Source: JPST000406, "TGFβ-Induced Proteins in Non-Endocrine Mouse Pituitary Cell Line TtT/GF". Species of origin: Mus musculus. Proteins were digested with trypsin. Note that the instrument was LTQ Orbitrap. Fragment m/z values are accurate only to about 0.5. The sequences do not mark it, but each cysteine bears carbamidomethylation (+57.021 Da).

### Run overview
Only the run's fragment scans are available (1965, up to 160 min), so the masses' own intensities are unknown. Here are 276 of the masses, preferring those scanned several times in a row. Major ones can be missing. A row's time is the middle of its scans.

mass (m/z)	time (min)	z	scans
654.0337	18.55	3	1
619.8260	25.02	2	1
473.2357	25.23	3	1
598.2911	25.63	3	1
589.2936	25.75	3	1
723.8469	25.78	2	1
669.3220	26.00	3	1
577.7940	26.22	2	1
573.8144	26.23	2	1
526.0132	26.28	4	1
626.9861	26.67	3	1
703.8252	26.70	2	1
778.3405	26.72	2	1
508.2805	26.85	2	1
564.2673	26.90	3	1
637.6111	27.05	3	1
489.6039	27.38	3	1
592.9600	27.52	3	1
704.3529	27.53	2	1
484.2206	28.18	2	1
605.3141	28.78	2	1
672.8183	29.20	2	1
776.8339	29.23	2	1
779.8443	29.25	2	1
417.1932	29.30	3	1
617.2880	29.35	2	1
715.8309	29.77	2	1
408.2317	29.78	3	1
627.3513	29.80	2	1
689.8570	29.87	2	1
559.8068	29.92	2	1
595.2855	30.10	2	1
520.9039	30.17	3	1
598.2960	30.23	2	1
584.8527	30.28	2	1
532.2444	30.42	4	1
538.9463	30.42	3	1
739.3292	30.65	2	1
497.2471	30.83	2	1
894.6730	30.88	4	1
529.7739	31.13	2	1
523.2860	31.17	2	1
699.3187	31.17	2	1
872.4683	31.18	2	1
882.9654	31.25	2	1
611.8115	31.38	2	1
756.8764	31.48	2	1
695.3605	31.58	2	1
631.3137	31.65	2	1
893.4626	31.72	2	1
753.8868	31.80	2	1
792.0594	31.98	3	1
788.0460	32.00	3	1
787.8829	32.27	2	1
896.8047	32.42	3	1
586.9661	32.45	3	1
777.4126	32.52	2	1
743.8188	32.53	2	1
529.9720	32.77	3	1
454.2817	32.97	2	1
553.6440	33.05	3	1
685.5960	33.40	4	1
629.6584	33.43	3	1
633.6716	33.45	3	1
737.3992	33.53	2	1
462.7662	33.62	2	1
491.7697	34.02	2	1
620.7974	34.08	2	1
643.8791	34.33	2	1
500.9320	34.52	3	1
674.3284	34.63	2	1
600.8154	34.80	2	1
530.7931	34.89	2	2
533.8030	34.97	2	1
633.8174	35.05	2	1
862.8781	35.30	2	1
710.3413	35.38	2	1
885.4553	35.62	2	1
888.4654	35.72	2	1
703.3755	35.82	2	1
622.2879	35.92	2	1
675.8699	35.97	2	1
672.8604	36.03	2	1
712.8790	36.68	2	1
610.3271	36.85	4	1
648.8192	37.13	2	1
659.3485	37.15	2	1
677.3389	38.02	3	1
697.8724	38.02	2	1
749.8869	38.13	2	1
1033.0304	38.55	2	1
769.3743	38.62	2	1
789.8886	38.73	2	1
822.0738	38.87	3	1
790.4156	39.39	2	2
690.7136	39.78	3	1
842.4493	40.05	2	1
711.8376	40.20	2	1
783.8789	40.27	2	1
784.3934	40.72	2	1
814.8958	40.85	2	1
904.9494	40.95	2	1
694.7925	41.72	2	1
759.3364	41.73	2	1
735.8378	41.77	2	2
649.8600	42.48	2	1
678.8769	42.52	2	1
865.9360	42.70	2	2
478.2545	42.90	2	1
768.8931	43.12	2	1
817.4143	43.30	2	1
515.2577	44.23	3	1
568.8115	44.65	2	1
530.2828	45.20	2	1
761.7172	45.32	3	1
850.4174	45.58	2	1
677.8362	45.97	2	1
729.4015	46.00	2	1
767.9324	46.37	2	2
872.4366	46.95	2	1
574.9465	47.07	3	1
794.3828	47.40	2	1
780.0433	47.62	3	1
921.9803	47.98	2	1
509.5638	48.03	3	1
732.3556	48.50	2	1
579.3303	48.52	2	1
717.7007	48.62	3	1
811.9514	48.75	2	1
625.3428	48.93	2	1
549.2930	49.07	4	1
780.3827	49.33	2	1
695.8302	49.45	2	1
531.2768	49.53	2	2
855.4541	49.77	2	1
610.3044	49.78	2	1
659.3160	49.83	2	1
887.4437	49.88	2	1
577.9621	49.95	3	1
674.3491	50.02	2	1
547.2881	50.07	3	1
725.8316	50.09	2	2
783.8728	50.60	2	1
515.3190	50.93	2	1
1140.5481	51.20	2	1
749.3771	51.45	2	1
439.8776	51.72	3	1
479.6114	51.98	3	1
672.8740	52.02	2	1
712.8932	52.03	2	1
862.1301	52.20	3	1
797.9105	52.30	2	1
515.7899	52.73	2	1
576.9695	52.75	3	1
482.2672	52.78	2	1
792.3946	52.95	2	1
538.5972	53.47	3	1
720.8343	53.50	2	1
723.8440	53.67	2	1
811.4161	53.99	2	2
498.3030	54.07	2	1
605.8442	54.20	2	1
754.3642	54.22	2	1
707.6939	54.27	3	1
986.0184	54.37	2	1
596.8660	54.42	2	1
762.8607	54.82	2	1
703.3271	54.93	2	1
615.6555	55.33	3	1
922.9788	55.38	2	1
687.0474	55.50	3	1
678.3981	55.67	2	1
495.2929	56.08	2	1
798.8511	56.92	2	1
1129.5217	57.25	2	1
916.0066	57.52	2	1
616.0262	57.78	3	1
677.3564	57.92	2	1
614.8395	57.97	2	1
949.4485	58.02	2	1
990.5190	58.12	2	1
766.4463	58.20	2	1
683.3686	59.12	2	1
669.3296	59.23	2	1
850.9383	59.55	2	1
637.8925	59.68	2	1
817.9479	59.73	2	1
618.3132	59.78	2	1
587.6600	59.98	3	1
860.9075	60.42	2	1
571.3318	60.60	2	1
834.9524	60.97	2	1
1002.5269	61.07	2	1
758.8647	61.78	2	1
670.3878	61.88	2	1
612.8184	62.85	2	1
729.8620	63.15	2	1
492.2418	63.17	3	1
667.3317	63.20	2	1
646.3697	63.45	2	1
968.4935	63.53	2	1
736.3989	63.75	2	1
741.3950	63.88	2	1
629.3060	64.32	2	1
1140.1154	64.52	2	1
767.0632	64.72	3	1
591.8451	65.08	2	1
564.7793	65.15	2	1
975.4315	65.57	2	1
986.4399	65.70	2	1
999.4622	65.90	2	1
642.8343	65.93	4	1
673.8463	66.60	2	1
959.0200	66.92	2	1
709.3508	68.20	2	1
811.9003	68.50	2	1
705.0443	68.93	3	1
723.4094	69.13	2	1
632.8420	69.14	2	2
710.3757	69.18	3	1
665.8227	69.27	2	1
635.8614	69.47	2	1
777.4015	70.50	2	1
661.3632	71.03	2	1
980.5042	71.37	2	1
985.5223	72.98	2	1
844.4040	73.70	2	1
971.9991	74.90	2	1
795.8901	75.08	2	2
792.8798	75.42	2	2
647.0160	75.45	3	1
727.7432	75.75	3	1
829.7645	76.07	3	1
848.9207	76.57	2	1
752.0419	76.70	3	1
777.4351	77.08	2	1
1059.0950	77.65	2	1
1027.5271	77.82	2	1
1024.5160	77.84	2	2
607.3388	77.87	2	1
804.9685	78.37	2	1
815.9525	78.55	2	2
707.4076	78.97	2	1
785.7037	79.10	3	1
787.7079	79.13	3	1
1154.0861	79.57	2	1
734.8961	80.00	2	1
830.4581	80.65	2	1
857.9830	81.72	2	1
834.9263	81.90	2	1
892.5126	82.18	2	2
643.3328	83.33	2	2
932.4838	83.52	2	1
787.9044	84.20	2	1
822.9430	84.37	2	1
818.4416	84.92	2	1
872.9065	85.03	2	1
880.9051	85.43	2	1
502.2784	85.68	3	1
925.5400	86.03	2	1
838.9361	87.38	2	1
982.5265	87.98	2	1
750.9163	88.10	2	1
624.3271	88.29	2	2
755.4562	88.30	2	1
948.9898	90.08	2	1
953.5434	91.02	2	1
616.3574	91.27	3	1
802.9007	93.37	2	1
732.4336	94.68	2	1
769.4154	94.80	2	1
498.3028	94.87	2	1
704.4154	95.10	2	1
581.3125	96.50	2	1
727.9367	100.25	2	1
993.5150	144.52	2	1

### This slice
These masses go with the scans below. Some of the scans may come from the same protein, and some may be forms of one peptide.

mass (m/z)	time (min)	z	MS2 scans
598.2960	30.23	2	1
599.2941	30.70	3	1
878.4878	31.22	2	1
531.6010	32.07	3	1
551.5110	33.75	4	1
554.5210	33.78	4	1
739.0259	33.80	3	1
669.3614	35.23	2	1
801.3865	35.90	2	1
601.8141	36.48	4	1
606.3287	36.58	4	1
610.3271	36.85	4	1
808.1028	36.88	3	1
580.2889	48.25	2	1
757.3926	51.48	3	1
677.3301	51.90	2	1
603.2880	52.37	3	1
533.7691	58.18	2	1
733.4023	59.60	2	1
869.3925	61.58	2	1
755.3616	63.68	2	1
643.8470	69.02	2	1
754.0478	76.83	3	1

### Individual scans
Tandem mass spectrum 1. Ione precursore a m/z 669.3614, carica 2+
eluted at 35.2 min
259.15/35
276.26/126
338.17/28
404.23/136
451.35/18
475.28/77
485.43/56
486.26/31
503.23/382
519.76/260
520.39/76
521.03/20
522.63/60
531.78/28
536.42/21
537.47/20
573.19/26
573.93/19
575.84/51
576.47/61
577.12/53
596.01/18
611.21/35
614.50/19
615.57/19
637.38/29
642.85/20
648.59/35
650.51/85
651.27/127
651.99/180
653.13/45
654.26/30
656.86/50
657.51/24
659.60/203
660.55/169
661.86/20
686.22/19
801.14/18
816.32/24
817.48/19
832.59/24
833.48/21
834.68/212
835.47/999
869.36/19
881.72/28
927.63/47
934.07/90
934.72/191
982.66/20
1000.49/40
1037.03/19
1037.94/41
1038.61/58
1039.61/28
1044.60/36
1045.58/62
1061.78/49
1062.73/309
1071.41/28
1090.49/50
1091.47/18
Assigned peaks: [(338.17, "y3 +ANK(+6)"), (451.35, "y4 +L"), (637.38, "y6 +DA"), (835.47, "y8 +PT"), (934.72, "y9 +V"), (1062.73, "y10 +Q"), (276.26, "b2 +FQ"), (404.23, "b3 +Q"), (503.23, "b4 +V"), (816.32, "b7 +PTD"), (1000.49, "b9 +AL"), (1044.60, "y10-H2O"), (1045.58, "y10-NH3"), (259.15, "b2-NH3"), (485.43, "b4-H2O"), (475.28, "a4")]
Candidates:
* FQQVPTDALANK(+6) | 0.99
From: La-related protein 1 (Larp1, Q6ZQ58)

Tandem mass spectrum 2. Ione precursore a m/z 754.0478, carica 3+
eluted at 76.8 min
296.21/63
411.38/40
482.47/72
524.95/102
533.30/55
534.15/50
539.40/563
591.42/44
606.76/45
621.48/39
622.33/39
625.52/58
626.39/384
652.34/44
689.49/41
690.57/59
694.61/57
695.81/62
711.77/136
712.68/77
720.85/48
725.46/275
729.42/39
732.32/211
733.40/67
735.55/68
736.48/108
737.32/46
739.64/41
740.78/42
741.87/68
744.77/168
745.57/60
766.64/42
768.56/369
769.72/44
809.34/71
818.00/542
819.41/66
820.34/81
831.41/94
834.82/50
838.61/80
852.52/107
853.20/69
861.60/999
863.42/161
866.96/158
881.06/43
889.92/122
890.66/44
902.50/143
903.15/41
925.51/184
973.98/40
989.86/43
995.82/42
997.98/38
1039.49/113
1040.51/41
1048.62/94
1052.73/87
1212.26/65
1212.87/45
Assigned peaks: [(296.21, "y2 +DR(+6)"), (411.38, "y3 +D"), (482.47, "y4 +A"), (539.40, "y5 +G"), (626.39, "y6 +S"), (725.46, "y7 +V"), (838.61, "y8 +I"), (1048.62, "y10 +PL"), (524.95, "y10++"), (689.49, "y13++ +PTM"), (831.41, "y15++ +FH"), (866.96, "y16++ +A"), (902.50, "y17++ +A"), (995.82, "y18++ +W"), (1052.73, "y19++ +N"), (1212.87, "b11"), (711.77, "b13++ +PL"), (768.56, "b14++ +I"), (818.00, "b15++ +V"), (861.60, "b16++ +S"), (889.92, "b17++ +G"), (925.51, "b18++ +A"), (852.52, "b16-H2O++")]
Candidates:
* GVNWAAFHPTMPLIVSGADDR(+6) | 0.99
From: Coatomer subunit alpha (Copa, Q8CIE6)

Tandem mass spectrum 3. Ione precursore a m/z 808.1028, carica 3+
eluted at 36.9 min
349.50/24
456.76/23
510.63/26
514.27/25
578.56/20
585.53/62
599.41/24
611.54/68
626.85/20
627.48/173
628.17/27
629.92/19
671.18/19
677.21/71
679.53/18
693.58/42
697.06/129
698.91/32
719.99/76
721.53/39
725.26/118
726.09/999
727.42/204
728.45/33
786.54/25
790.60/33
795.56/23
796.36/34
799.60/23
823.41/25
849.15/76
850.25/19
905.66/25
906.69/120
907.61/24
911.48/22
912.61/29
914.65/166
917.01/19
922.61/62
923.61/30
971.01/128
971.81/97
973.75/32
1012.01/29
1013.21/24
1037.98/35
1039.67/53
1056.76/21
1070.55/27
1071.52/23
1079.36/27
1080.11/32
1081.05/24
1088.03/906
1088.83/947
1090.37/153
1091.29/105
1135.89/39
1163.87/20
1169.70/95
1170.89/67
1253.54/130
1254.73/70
Assigned peaks: [(912.61, "y7"), (1253.54, "y10 +PED"), (627.48, "y10++"), (914.65, "y15++"), (971.01, "y16++ +L"), (1039.67, "y17++ +H"), (1088.03, "y18++ +P"), (1070.55, "b9"), (1169.70, "b10 +V"), (906.69, "b15++"), (1071.52, "b9 13C"), (1170.89, "b10 13C"), (1254.73, "y10 13C")]
Candidates:
* IK(+6)PHLMSQEVPEDWDK(+6)QPVK(+6) | 0.99
From: Protein disulfide-isomerase (P4hb, P09103)

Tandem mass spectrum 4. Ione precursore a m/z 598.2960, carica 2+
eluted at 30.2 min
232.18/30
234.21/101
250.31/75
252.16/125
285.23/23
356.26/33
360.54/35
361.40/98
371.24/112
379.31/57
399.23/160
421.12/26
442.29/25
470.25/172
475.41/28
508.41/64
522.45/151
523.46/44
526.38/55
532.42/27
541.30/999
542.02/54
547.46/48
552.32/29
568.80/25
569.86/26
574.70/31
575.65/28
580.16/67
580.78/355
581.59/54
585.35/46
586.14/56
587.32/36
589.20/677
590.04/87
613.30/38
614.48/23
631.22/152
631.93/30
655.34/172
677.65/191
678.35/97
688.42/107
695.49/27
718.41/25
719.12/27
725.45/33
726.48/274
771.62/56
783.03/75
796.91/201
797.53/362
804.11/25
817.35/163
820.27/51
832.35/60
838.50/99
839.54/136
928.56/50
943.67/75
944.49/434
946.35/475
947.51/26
Assigned peaks: [(250.31, "y2 +PK(+6)"), (379.31, "y3 +E"), (508.41, "y4 +E"), (655.34, "y5 +F"), (726.48, "y6 +A"), (797.53, "y7 +A"), (944.49, "y8 +F"), (569.86, "y10++ +GH"), (252.16, "b3 +GGH"), (399.23, "b4 +F"), (470.25, "b5 +A"), (541.30, "b6 +A"), (688.42, "b7 +F"), (817.35, "b8 +E"), (946.35, "b9 +E"), (522.45, "b10++ +P"), (232.18, "y2-H2O"), (234.21, "b3-H2O"), (371.24, "a4"), (442.29, "a5"), (589.20, "parent-H2O++"), (947.51, "b9 13C")]
Candidates:
* GGHFAAFEEPK(+6) | 0.99
From: Epoxide hydrolase 1 (Ephx1, Q9D379)

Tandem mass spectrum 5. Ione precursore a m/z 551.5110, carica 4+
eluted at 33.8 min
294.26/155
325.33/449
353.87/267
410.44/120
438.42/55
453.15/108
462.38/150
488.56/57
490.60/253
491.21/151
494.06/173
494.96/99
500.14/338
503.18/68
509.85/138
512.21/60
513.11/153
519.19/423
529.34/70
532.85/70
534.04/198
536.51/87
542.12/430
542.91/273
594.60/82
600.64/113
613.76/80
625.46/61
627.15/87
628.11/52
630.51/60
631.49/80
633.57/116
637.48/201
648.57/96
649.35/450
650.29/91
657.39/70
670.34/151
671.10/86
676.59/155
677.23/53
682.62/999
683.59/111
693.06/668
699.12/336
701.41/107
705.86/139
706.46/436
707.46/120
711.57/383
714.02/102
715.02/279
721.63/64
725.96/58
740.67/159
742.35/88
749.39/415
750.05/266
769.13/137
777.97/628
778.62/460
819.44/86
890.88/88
Assigned peaks: [(294.26, "y2 +FK"), (649.35, "y5 +PEE"), (325.33, "y5++"), (706.46, "y6 +G"), (353.87, "y6++"), (503.18, "y10++"), (633.57, "y17+++"), (682.62, "y18+++ +F"), (711.57, "y19+++ +S"), (600.64, "b10++"), (657.39, "b12++ +GG"), (749.39, "b14++ +AL"), (500.14, "b14+++"), (777.97, "b15++ +G"), (519.19, "b15+++"), (890.88, "b17++ +PE"), (529.34, "a5"), (410.44, "b7++ or y7++"), (693.06, "y13++ or b13++"), (819.44, "y7 or b7"), (650.29, "y5 13C"), (707.46, "y6 13C")]
Candidates:
* ASFNHFDKDHGGALGPEEFK | 0.99
From: Alpha-actinin-4 (Actn4, P57780)

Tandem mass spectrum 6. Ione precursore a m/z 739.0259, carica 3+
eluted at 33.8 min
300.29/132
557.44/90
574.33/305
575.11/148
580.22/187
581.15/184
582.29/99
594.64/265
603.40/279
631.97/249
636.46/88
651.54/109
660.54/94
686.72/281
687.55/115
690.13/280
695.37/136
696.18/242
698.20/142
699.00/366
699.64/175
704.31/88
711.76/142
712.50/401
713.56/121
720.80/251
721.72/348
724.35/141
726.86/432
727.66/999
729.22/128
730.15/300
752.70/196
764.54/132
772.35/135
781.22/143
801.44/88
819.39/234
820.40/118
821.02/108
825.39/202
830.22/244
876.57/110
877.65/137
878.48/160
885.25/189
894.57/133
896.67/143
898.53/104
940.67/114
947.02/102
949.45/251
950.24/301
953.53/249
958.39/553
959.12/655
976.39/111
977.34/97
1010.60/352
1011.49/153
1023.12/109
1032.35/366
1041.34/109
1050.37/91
Assigned peaks: [(300.29, "y2 +FK(+6)"), (712.50, "y6"), (825.39, "y7 +L"), (896.67, "y8 +A"), (1010.60, "y10 +GG"), (574.33, "y11++ +H"), (699.00, "y13++ +K(+6)D"), (830.22, "y15++ +FD"), (898.53, "y16++ +H"), (704.31, "b6"), (819.39, "b7 +D"), (603.40, "b10++ +K(+6)DH"), (660.54, "b12++ +GG"), (752.70, "b14++ +AL"), (958.39, "b18++"), (1032.35, "b19++ +F"), (695.37, "y6-NH3"), (878.48, "y8-H2O"), (651.54, "b12-H2O++"), (1023.12, "b19-H2O++"), (631.97, "y12++ or b11++"), (953.53, "y9 or b8"), (713.56, "y6 13C"), (820.40, "b7 13C"), (1011.49, "y10 13C")]
Candidates:
* ASFNHFDK(+6)DHGGALGPEEFK(+6) | 0.99
From: Alpha-actinin-4 (Actn4, P57780)

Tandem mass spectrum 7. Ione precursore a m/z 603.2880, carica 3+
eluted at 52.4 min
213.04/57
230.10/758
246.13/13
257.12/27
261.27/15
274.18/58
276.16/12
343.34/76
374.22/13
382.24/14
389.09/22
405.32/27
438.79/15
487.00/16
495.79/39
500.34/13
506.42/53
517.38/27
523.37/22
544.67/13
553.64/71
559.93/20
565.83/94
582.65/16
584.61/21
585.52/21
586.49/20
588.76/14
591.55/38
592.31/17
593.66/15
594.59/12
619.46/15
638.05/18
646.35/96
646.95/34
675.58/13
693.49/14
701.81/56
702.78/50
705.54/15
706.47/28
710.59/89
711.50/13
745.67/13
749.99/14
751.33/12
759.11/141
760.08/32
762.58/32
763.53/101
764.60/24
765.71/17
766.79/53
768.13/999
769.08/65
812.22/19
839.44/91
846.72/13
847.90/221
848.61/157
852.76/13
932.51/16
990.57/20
Assigned peaks: [(405.32, "y3 +HSR(+6)"), (506.42, "y4 +T"), (706.47, "y6 +SL"), (763.53, "y7 +G"), (990.57, "y9 +NL"), (495.79, "y9++"), (553.64, "y10++ +D"), (646.35, "y11++ +W"), (710.59, "y12++ +Q"), (768.13, "y13++ +D"), (847.90, "y14++ +C"), (565.83, "y14+++"), (274.18, "b2 +IC"), (389.09, "b3 +D"), (517.38, "b4 +Q"), (523.37, "b8++"), (759.11, "y13-H2O++"), (764.60, "y7 13C")]
Candidates:
* ICDQWDNLGSLTHSR(+6) | 0.99
From: Alpha-actinin-4 (Actn4, P57780)

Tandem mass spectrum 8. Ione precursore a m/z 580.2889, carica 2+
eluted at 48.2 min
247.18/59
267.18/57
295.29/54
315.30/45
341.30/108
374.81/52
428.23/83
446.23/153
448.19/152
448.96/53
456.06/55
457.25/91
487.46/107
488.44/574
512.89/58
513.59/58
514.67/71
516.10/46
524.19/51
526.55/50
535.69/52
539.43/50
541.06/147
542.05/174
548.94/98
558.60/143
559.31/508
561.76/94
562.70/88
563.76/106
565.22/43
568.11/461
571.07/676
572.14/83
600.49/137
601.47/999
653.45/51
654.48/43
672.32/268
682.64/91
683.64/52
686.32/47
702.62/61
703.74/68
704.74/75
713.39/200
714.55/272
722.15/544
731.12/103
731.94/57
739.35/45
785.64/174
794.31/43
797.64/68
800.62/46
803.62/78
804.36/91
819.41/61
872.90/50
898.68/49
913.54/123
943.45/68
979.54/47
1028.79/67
Assigned peaks: [(341.30, "y2 +CR(+6)"), (488.44, "y3 +F"), (601.47, "y4 +I"), (714.55, "y5 +I"), (785.64, "y6 +A"), (913.54, "y7 +Q"), (457.25, "y7++"), (1028.79, "y8 +D"), (247.18, "b2 +MD"), (446.23, "b4 +QA"), (559.31, "b5 +I"), (672.32, "b6 +I"), (819.41, "b7 +F"), (979.54, "b8 +C"), (428.23, "b4-H2O"), (571.07, "parent-H2O++")]
Candidates:
* MDQAIIFCR(+6) | 0.99
From: ATP-dependent RNA helicase DDX1 (Ddx1, Q91VR5)

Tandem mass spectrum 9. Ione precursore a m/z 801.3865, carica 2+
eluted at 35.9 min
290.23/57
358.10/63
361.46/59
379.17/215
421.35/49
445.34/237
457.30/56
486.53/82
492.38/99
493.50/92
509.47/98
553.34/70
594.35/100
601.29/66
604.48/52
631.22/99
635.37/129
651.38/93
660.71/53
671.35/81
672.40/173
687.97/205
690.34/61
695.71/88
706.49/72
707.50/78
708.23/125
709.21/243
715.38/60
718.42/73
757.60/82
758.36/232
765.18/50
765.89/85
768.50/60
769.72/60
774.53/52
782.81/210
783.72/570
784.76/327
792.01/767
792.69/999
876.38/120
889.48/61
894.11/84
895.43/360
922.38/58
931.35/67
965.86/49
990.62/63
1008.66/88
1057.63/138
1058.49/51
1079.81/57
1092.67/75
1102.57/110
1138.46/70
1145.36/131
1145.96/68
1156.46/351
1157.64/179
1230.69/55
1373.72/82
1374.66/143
Assigned peaks: [(379.17, "y3 +PTR(+6)"), (594.35, "y5 +TN"), (709.21, "y6 +D"), (895.43, "y7 +W"), (1145.36, "y9 +SY"), (1374.66, "y11 +TQ"), (687.97, "y11++"), (457.30, "b4"), (690.34, "b6-NH3"), (876.38, "b7-NH3"), (792.69, "parent-H2O++")]
Candidates:
* QVTQSYWDTNPTR(+6) | 0.99
From: Thrombospondin-1 (Thbs1, P35441)

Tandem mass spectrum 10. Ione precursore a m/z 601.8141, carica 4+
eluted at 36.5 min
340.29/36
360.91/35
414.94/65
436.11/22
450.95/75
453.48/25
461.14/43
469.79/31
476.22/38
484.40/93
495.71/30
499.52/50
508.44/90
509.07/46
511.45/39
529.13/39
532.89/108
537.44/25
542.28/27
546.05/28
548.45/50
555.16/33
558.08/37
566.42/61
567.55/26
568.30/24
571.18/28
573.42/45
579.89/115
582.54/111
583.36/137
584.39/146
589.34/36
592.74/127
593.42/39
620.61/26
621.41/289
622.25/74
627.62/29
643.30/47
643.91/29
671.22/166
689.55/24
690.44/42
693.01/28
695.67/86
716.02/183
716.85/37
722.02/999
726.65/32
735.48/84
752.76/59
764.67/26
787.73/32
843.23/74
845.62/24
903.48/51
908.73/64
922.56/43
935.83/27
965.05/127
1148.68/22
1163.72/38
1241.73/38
Assigned peaks: [(508.44, "y8++"), (1241.73, "y10 +PE"), (621.41, "y10++"), (671.22, "y11++ +V"), (735.48, "y12++ +E"), (965.05, "y16++"), (722.02, "y18+++ +PH"), (476.22, "b4"), (589.34, "b5 +L"), (532.89, "b9++"), (1163.72, "b10 +V"), (582.54, "b10++"), (695.67, "b12++ +PE"), (903.48, "b15++ +DWD"), (716.02, "y18-H2O+++ or y18-NH3+++")]
Candidates:
* IKPHLMSQEVPEDWDKQPVK | 0.99
From: Protein disulfide-isomerase (P4hb, P09103)

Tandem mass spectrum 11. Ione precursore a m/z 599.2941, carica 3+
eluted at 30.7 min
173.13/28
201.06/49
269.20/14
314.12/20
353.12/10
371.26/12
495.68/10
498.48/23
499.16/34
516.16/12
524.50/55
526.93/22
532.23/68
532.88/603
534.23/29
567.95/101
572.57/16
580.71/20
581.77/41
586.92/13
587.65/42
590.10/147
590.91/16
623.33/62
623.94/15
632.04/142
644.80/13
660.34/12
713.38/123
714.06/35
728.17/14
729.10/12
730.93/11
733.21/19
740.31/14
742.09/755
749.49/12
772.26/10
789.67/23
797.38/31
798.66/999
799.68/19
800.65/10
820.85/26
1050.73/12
Assigned peaks: [(532.23, "y4"), (524.50, "y11++"), (567.95, "y12++ +S"), (632.04, "y13++ +Q"), (713.38, "y14++ +Y"), (742.09, "y15++ +G"), (798.66, "y16++ +L"), (532.88, "y16+++"), (201.06, "b2 +SL"), (314.12, "b3 +L"), (534.23, "b5 +GY"), (173.13, "a2")]
Candidates:
* SLLGYQSGGGSAGEDHVR(+6) | 0.99
From: Cytochrome P450 20A1 (Cyp20a1, Q8BKE6)

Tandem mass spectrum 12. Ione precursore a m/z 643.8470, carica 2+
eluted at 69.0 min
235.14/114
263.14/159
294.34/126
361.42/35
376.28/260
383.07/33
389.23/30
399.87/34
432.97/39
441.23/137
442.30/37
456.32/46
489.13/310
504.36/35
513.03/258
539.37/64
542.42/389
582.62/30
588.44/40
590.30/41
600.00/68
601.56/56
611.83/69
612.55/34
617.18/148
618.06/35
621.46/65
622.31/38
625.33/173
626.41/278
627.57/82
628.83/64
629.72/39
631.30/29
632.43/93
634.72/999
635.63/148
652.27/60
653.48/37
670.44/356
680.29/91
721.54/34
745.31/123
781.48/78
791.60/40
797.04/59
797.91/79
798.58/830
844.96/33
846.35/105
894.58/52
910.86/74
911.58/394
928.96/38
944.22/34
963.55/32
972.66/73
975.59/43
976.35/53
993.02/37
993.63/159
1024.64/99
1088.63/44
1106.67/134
Assigned peaks: [(294.34, "y2 +LR(+6)"), (441.23, "y3 +M(ox)"), (542.42, "y4 +T"), (670.44, "y5 +Q"), (798.58, "y6 +Q"), (399.87, "y6++"), (911.58, "y7 +L"), (456.32, "y7++"), (1024.64, "y8 +L"), (513.03, "y8++"), (263.14, "b2 +DF"), (376.28, "b3 +L"), (489.13, "b4 +L"), (617.18, "b5 +Q"), (745.31, "b6 +Q"), (846.35, "b7 +T"), (993.63, "b8 +M(ox)"), (1106.67, "b9 +L"), (781.48, "y6-NH3"), (894.58, "y7-NH3"), (975.59, "b8-H2O"), (1088.63, "b9-H2O"), (235.14, "a2"), (634.72, "parent-H2O++"), (442.30, "y3 13C"), (618.06, "b5 13C")]
Candidates:
* DFLLQQTM(ox)LR(+6) | 0.99
From: Lactoylglutathione lyase (Glo1, Q9CPU0)

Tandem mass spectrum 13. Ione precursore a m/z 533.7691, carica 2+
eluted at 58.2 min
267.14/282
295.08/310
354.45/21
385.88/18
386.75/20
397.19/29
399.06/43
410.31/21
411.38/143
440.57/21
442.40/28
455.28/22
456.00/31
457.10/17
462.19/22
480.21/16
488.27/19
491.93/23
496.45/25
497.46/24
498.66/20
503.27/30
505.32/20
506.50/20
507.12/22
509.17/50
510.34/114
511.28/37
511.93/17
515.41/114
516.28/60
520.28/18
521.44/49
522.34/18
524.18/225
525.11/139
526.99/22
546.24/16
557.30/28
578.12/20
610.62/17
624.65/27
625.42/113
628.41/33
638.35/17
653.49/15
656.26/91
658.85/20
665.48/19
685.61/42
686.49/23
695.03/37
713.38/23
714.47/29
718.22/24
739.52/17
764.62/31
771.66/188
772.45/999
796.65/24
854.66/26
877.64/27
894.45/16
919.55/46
Assigned peaks: [(354.45, "y3 +SNK(+6)"), (411.38, "y4 +G"), (510.34, "y5 +V"), (625.42, "y6 +D"), (772.45, "y7 +F"), (919.55, "y8 +F"), (295.08, "b2 +FF"), (442.40, "b3 +F"), (557.30, "b4 +D"), (656.26, "b5 +V"), (713.38, "b6 +G"), (267.14, "y2 or a2"), (511.28, "y5 13C")]
Candidates:
* FFFDVGSNK(+6) | 0.99
From: Transcriptional activator protein Pur-alpha (Pura, P42669)

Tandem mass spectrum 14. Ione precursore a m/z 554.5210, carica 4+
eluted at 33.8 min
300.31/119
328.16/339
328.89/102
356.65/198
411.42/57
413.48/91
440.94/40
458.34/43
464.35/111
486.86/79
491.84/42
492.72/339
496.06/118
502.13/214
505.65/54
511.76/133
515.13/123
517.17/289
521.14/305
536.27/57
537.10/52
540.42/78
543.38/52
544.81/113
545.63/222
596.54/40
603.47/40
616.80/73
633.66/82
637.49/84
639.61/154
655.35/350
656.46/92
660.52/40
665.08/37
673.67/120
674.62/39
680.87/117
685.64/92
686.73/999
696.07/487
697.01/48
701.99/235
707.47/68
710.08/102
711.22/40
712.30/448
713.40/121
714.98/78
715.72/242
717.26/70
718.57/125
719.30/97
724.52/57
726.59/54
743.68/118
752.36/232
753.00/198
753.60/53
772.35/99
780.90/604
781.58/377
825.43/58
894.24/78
Same neutral mass as scan 6, in a different charge state and at about the same time. Shared peaks include scan 6's b10++, b12++, b14++, y2, y6 and y7.
Assigned peaks: [(300.31, "y2 +FK(+6)"), (655.35, "y5 +PEE"), (328.16, "y5++"), (712.30, "y6 +G"), (356.65, "y6++"), (825.43, "y7 +L"), (413.48, "y7++"), (603.47, "b10++"), (660.52, "b12++ +GG"), (696.07, "b13++ +A"), (752.36, "b14++ +L"), (502.13, "b14+++"), (780.90, "b15++ +G"), (521.14, "b15+++"), (639.61, "b18+++ +PEE"), (637.49, "y17+++ or y5-H2O"), (686.73, "y18+++ or b13-H2O++"), (656.46, "y5 13C"), (713.40, "y6 13C")]
Candidates:
* ASFNHFDK(+6)DHGGALGPEEFK(+6) | 0.99
From: Alpha-actinin-4 (Actn4, P57780)

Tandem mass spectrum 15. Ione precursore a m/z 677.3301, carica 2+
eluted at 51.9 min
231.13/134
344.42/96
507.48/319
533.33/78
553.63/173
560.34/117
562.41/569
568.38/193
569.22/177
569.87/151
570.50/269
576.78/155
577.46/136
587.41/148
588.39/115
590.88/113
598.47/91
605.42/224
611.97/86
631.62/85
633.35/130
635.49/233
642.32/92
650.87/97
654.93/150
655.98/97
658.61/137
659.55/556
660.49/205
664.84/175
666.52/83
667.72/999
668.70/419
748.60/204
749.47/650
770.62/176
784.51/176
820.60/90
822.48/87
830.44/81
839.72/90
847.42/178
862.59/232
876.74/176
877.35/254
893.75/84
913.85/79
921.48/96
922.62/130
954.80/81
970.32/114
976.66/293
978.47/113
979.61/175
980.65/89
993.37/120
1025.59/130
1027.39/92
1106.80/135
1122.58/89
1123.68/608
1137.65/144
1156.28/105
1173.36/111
Assigned peaks: [(344.42, "y2 +YR(+6)"), (507.48, "y3 +Y"), (635.49, "y4 +Q"), (749.47, "y5 +N"), (862.59, "y6 +L"), (976.66, "y7 +N"), (1123.68, "y8 +F"), (562.41, "y8++"), (231.13, "b2 +TE"), (605.42, "b5 +FNL"), (847.42, "b7 +NQ"), (587.41, "b5-H2O"), (830.44, "b7-NH3"), (577.46, "a5")]
Candidates:
* TEFNLNQYYR(+6) | 0.99
From: Collagen alpha-1(XII) chain (Col12a1, Q60847)

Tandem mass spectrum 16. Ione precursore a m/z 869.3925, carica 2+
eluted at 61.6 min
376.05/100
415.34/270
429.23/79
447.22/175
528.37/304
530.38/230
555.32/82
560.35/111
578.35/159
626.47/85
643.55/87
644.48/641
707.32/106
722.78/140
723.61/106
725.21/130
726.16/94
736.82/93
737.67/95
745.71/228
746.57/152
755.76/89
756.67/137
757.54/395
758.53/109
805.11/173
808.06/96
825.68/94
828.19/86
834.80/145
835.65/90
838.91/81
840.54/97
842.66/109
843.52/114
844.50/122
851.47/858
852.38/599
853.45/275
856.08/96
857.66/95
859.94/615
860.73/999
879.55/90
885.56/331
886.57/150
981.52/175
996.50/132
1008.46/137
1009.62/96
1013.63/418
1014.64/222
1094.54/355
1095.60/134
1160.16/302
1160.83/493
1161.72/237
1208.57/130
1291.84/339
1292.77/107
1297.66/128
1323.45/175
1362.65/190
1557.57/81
Assigned peaks: [(415.34, "y3 +SFR(+6)"), (530.38, "y4 +D"), (644.48, "y5 +N"), (757.54, "y6 +I"), (885.56, "y7 +Q"), (1013.63, "y8 +Q"), (1160.83, "y9 +F"), (1291.84, "y10 +M"), (1362.65, "y11 +A"), (447.22, "b4"), (578.35, "b5 +M"), (981.52, "b8 +FQQ"), (1094.54, "b9 +I"), (1208.57, "b10 +N"), (626.47, "y5-H2O"), (429.23, "b4-H2O"), (560.35, "b5-H2O"), (707.32, "b6-H2O"), (860.73, "parent-H2O++"), (758.53, "y6 13C"), (886.57, "y7 13C"), (1014.64, "y8 13C"), (1095.60, "b9 13C"), (1161.72, "y9 13C"), (1292.77, "y10 13C")]
Candidates:
* SCQAMFQQINDSFR(+6) | 0.99
From: Enhancer of mRNA-decapping protein 4 (Edc4, Q3UJB9)

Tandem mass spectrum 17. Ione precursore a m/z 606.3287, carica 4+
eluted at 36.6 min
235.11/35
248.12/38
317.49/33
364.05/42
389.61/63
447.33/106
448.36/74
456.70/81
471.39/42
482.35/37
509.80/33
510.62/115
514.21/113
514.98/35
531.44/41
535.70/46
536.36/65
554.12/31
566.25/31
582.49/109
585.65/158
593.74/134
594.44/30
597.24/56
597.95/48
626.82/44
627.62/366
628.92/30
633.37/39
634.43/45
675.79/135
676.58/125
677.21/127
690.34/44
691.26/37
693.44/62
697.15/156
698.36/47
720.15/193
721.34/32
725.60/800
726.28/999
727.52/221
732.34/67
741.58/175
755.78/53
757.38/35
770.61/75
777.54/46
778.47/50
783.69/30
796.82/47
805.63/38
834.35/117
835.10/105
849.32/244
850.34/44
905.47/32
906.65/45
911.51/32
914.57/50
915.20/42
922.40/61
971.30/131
Same neutral mass as scan 3, at another charge and at about the same time. Recurring here: that scan's y10++, y15++ and y16++.
Assigned peaks: [(456.70, "y7++"), (514.21, "y8++ +D"), (627.62, "y10++ +PE"), (677.21, "y11++ +V"), (741.58, "y12++ +E"), (805.63, "y13++ +Q"), (914.57, "y15++ +MS"), (971.30, "y16++ +L"), (725.60, "y18+++ +PH"), (248.12, "b2 +IK(+6)"), (482.35, "b4 +PH"), (585.65, "b10++"), (726.28, "y6 or b6"), (849.32, "y14++ or b14++")]
Candidates:
* IK(+6)PHLMSQEVPEDWDK(+6)QPVK(+6) | 0.99
From: Protein disulfide-isomerase (P4hb, P09103)

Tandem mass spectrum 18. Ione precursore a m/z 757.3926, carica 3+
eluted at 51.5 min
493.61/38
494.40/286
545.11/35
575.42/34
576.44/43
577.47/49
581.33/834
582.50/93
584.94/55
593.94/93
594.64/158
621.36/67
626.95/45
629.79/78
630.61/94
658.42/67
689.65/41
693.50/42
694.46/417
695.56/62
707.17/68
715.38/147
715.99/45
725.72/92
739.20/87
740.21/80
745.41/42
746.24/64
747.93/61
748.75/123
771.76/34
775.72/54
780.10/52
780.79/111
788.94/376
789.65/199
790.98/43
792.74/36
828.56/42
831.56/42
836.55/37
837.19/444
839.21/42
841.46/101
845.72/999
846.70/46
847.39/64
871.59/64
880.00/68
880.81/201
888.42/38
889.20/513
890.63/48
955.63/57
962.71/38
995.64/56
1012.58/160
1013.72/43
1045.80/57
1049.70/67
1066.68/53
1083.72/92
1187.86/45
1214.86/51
Assigned peaks: [(494.40, "y4"), (581.33, "y5 +S"), (694.46, "y6 +I"), (841.46, "y7 +F"), (955.63, "y8 +N"), (1012.58, "y9 +G"), (1083.72, "y10 +A"), (748.75, "y14++"), (577.47, "b6"), (594.64, "b12++"), (715.38, "b15++ +AGN"), (788.94, "b16++ +F"), (845.72, "b17++ +I"), (889.20, "b18++ +S"), (582.50, "y5 13C"), (695.56, "y6 13C"), (1013.72, "y9 13C")]
Candidates:
* VAGHPDVVINNAAGNFISPSER(+6) | 0.99
From: 2,4-dienoyl-CoA reductase [(3E)-enoyl-CoA-producing], mitochondrial (Decr1, Q9CQ62)

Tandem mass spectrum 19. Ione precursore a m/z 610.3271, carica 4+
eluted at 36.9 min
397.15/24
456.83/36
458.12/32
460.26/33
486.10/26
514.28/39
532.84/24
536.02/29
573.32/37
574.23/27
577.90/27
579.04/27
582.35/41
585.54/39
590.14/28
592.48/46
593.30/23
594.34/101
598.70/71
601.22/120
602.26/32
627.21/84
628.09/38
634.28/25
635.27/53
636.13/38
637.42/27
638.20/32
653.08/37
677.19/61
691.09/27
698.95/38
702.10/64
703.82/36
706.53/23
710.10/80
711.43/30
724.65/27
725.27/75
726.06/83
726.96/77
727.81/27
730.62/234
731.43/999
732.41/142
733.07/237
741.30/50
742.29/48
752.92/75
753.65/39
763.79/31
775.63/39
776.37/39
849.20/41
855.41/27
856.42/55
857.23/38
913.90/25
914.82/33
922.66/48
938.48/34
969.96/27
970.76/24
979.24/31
Assigned peaks: [(627.21, "y10++"), (731.43, "y18+++"), (594.34, "y5-NH3")]
Candidates:
* IK(+6)PHLM(ox)SQEVPEDWDK(+6)QPVK(+6) | 0.95
From: Protein disulfide-isomerase (P4hb, P09103)

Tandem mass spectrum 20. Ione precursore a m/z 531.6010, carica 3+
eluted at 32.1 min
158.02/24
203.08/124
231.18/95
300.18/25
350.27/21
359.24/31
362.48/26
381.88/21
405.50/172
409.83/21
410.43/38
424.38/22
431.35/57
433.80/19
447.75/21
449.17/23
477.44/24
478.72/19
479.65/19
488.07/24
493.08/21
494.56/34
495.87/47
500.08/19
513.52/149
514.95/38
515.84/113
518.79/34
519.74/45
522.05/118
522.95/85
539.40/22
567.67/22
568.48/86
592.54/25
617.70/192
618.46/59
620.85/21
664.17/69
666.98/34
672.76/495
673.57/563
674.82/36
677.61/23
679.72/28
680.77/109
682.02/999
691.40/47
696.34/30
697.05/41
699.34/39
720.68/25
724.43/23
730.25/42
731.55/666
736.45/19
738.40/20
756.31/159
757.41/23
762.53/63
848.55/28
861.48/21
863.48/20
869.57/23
Assigned peaks: [(539.40, "y5"), (699.34, "y6 +C"), (756.31, "y7 +G"), (869.57, "y8 +L"), (568.48, "y10++ +HE"), (617.70, "y11++ +V"), (682.02, "y12++ +Q"), (731.55, "y13++ +V"), (231.18, "b2 +MV"), (359.24, "b3 +Q"), (724.43, "b6 +VHE"), (447.75, "b8++ +LG"), (620.85, "b11++ +CEG"), (672.76, "y12-H2O++"), (203.08, "a2"), (757.41, "y7 13C")]
Candidates:
* MVQVHELGCEGISK(+6) | 0.99
From: Protein transport protein Sec23A (Sec23a, Q01405)

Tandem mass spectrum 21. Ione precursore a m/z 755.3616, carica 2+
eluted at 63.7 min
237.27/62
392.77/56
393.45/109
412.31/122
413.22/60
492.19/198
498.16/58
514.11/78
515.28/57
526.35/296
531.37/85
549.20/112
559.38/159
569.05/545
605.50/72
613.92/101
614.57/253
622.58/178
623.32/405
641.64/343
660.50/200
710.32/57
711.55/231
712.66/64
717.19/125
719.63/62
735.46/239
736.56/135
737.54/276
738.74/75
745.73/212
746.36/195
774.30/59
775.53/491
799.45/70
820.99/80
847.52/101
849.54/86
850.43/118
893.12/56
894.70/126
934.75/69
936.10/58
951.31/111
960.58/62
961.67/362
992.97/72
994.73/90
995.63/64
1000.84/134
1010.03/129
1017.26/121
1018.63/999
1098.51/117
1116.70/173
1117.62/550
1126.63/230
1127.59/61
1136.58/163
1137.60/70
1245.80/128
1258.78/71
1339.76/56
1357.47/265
Assigned peaks: [(412.31, "y3 +CVK(+6)"), (559.38, "y4 +F"), (660.50, "y5 +T"), (775.53, "y6 +D"), (961.67, "y7 +W"), (1018.63, "y8 +G"), (1117.62, "y9 +V"), (1245.80, "y10 +Q"), (623.32, "y10++"), (735.46, "b6"), (850.43, "b7 +D"), (1098.51, "b9 +TF"), (1258.78, "b10 +C"), (614.57, "y10-H2O++"), (531.37, "b5-H2O"), (1339.76, "b11-H2O"), (237.27, "a2"), (746.36, "parent-H2O++"), (736.56, "b6 13C")]
Candidates:
* TYQVGWDTFCVK(+6) | 0.99
From: Collagen alpha-1(XII) chain (Col12a1, Q60847)

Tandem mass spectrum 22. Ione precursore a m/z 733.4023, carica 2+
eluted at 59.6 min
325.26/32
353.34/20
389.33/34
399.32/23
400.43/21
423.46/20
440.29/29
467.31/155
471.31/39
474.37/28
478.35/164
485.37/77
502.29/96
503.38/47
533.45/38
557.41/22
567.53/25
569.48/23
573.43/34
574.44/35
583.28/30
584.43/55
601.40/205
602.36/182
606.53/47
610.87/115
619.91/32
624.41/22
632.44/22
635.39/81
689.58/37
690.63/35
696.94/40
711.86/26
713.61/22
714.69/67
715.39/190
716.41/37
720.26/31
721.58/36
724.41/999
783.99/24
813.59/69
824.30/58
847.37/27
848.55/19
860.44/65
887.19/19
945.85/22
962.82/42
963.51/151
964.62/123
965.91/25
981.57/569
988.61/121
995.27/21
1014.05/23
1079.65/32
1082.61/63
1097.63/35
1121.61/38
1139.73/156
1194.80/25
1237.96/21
Assigned peaks: [(569.48, "y5"), (813.59, "y7 +PF"), (981.57, "y9 +PA"), (1082.61, "y10 +T"), (1139.73, "y11 +G"), (485.37, "b6"), (1097.63, "b12"), (963.51, "y9-H2O"), (1121.61, "y11-H2O"), (610.87, "y12-H2O++"), (467.31, "b6-H2O"), (635.39, "b8-H2O"), (1079.65, "b12-H2O"), (1194.80, "b13-H2O"), (724.41, "parent-H2O++")]
Candidates:
* GGLVGTPAPFSIDTK(+6) | 0.99
From: Filamin-C (Flnc, Q8VHX6)

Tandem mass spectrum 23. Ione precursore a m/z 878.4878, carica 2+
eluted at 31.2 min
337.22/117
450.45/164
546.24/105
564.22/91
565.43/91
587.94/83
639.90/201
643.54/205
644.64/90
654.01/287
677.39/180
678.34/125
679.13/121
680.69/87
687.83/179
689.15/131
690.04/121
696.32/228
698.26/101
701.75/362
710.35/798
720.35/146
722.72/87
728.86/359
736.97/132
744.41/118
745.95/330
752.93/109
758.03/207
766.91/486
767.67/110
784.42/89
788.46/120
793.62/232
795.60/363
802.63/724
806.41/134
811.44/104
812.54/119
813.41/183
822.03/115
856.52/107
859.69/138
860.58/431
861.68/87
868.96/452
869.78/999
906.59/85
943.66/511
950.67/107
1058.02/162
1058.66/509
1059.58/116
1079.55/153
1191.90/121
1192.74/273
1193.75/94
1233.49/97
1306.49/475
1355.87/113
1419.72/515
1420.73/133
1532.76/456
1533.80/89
Assigned peaks: [(337.22, "y3 +IAK(+6)"), (450.45, "y4 +I"), (677.39, "y6 +NI"), (806.41, "y7 +E"), (943.66, "y8 +H"), (1058.66, "y9 +D"), (1192.74, "y10 +K(+6)"), (1355.87, "y11 +Y"), (728.86, "y12++ +T"), (822.03, "y14++ +GE"), (564.22, "b5"), (698.26, "b6 +K(+6)"), (813.41, "b7 +D"), (1079.55, "b9 +HE"), (1306.49, "b11 +NI"), (654.01, "b11++"), (1419.72, "b12 +I"), (710.35, "b12++"), (1532.76, "b13 +I"), (766.91, "b13++"), (802.63, "b14++ +A"), (788.46, "y7-H2O"), (546.24, "b5-H2O"), (793.62, "y13++ or b14-H2O++"), (869.78, "parent-H2O++"), (1059.58, "y9 13C"), (1193.75, "y10 13C"), (1420.73, "b12 13C"), (1533.80, "b13 13C")]
Candidates:
* LGETYK(+6)DHENIIIAK(+6) | 0.99
From: Protein disulfide-isomerase (P4hb, P09103)

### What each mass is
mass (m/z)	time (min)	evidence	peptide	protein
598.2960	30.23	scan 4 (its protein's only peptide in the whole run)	GGHFAAFEEPK(+6)	Ephx1 (rests on one peptide)
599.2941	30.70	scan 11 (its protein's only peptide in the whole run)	SLLGYQSGGGSAGEDHVR(+6)	Cyp20a1 (rests on one peptide)
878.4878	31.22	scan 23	LGETYK(+6)DHENIIIAK(+6)	P4hb
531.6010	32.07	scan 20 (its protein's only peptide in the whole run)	MVQVHELGCEGISK(+6)	Sec23a (rests on one peptide)
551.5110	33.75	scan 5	ASFNHFDKDHGGALGPEEFK	Actn4
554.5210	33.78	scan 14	ASFNHFDK(+6)DHGGALGPEEFK(+6)	Actn4
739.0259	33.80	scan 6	ASFNHFDK(+6)DHGGALGPEEFK(+6)	Actn4
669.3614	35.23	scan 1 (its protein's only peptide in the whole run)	FQQVPTDALANK(+6)	Larp1 (rests on one peptide)
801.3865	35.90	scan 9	QVTQSYWDTNPTR(+6)	Thbs1
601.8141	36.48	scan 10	IKPHLMSQEVPEDWDKQPVK	P4hb
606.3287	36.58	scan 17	IK(+6)PHLMSQEVPEDWDK(+6)QPVK(+6)	P4hb
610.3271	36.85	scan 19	IK(+6)PHLM(ox)SQEVPEDWDK(+6)QPVK(+6)	P4hb
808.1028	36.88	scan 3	IK(+6)PHLMSQEVPEDWDK(+6)QPVK(+6)	P4hb
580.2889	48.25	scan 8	MDQAIIFCR(+6)	Ddx1
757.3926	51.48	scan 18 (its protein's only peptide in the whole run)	VAGHPDVVINNAAGNFISPSER(+6)	Decr1 (rests on one peptide)
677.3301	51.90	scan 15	TEFNLNQYYR(+6)	Col12a1
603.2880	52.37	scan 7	ICDQWDNLGSLTHSR(+6)	Actn4
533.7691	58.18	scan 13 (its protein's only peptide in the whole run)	FFFDVGSNK(+6)	Pura (rests on one peptide)
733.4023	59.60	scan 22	GGLVGTPAPFSIDTK(+6)	Flnc
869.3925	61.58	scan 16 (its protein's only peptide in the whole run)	SCQAMFQQINDSFR(+6)	Edc4 (rests on one peptide)
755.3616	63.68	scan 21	TYQVGWDTFCVK(+6)	Col12a1
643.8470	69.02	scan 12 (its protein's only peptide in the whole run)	DFLLQQTM(ox)LR(+6)	Glo1 (rests on one peptide)
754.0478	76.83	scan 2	GVNWAAFHPTMPLIVSGADDR(+6)	Copa

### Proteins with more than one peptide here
- Scans 3, 10, 17, 19 and 23: 2 peptides of Protein disulfide-isomerase (P4hb, P09103). These scans cover residues 353-372 and 412-426 of its 509 residues.
- Scans 5, 6, 7 and 14: 2 peptides of Alpha-actinin-4 (Actn4, P57780). These scans cover residues 499-513 and 773-792 of its 912 residues.
- Scans 15 and 21: 2 peptides of Collagen alpha-1(XII) chain (Col12a1, Q60847). These scans cover residues 190-199 and 2214-2225 of its 3120 residues.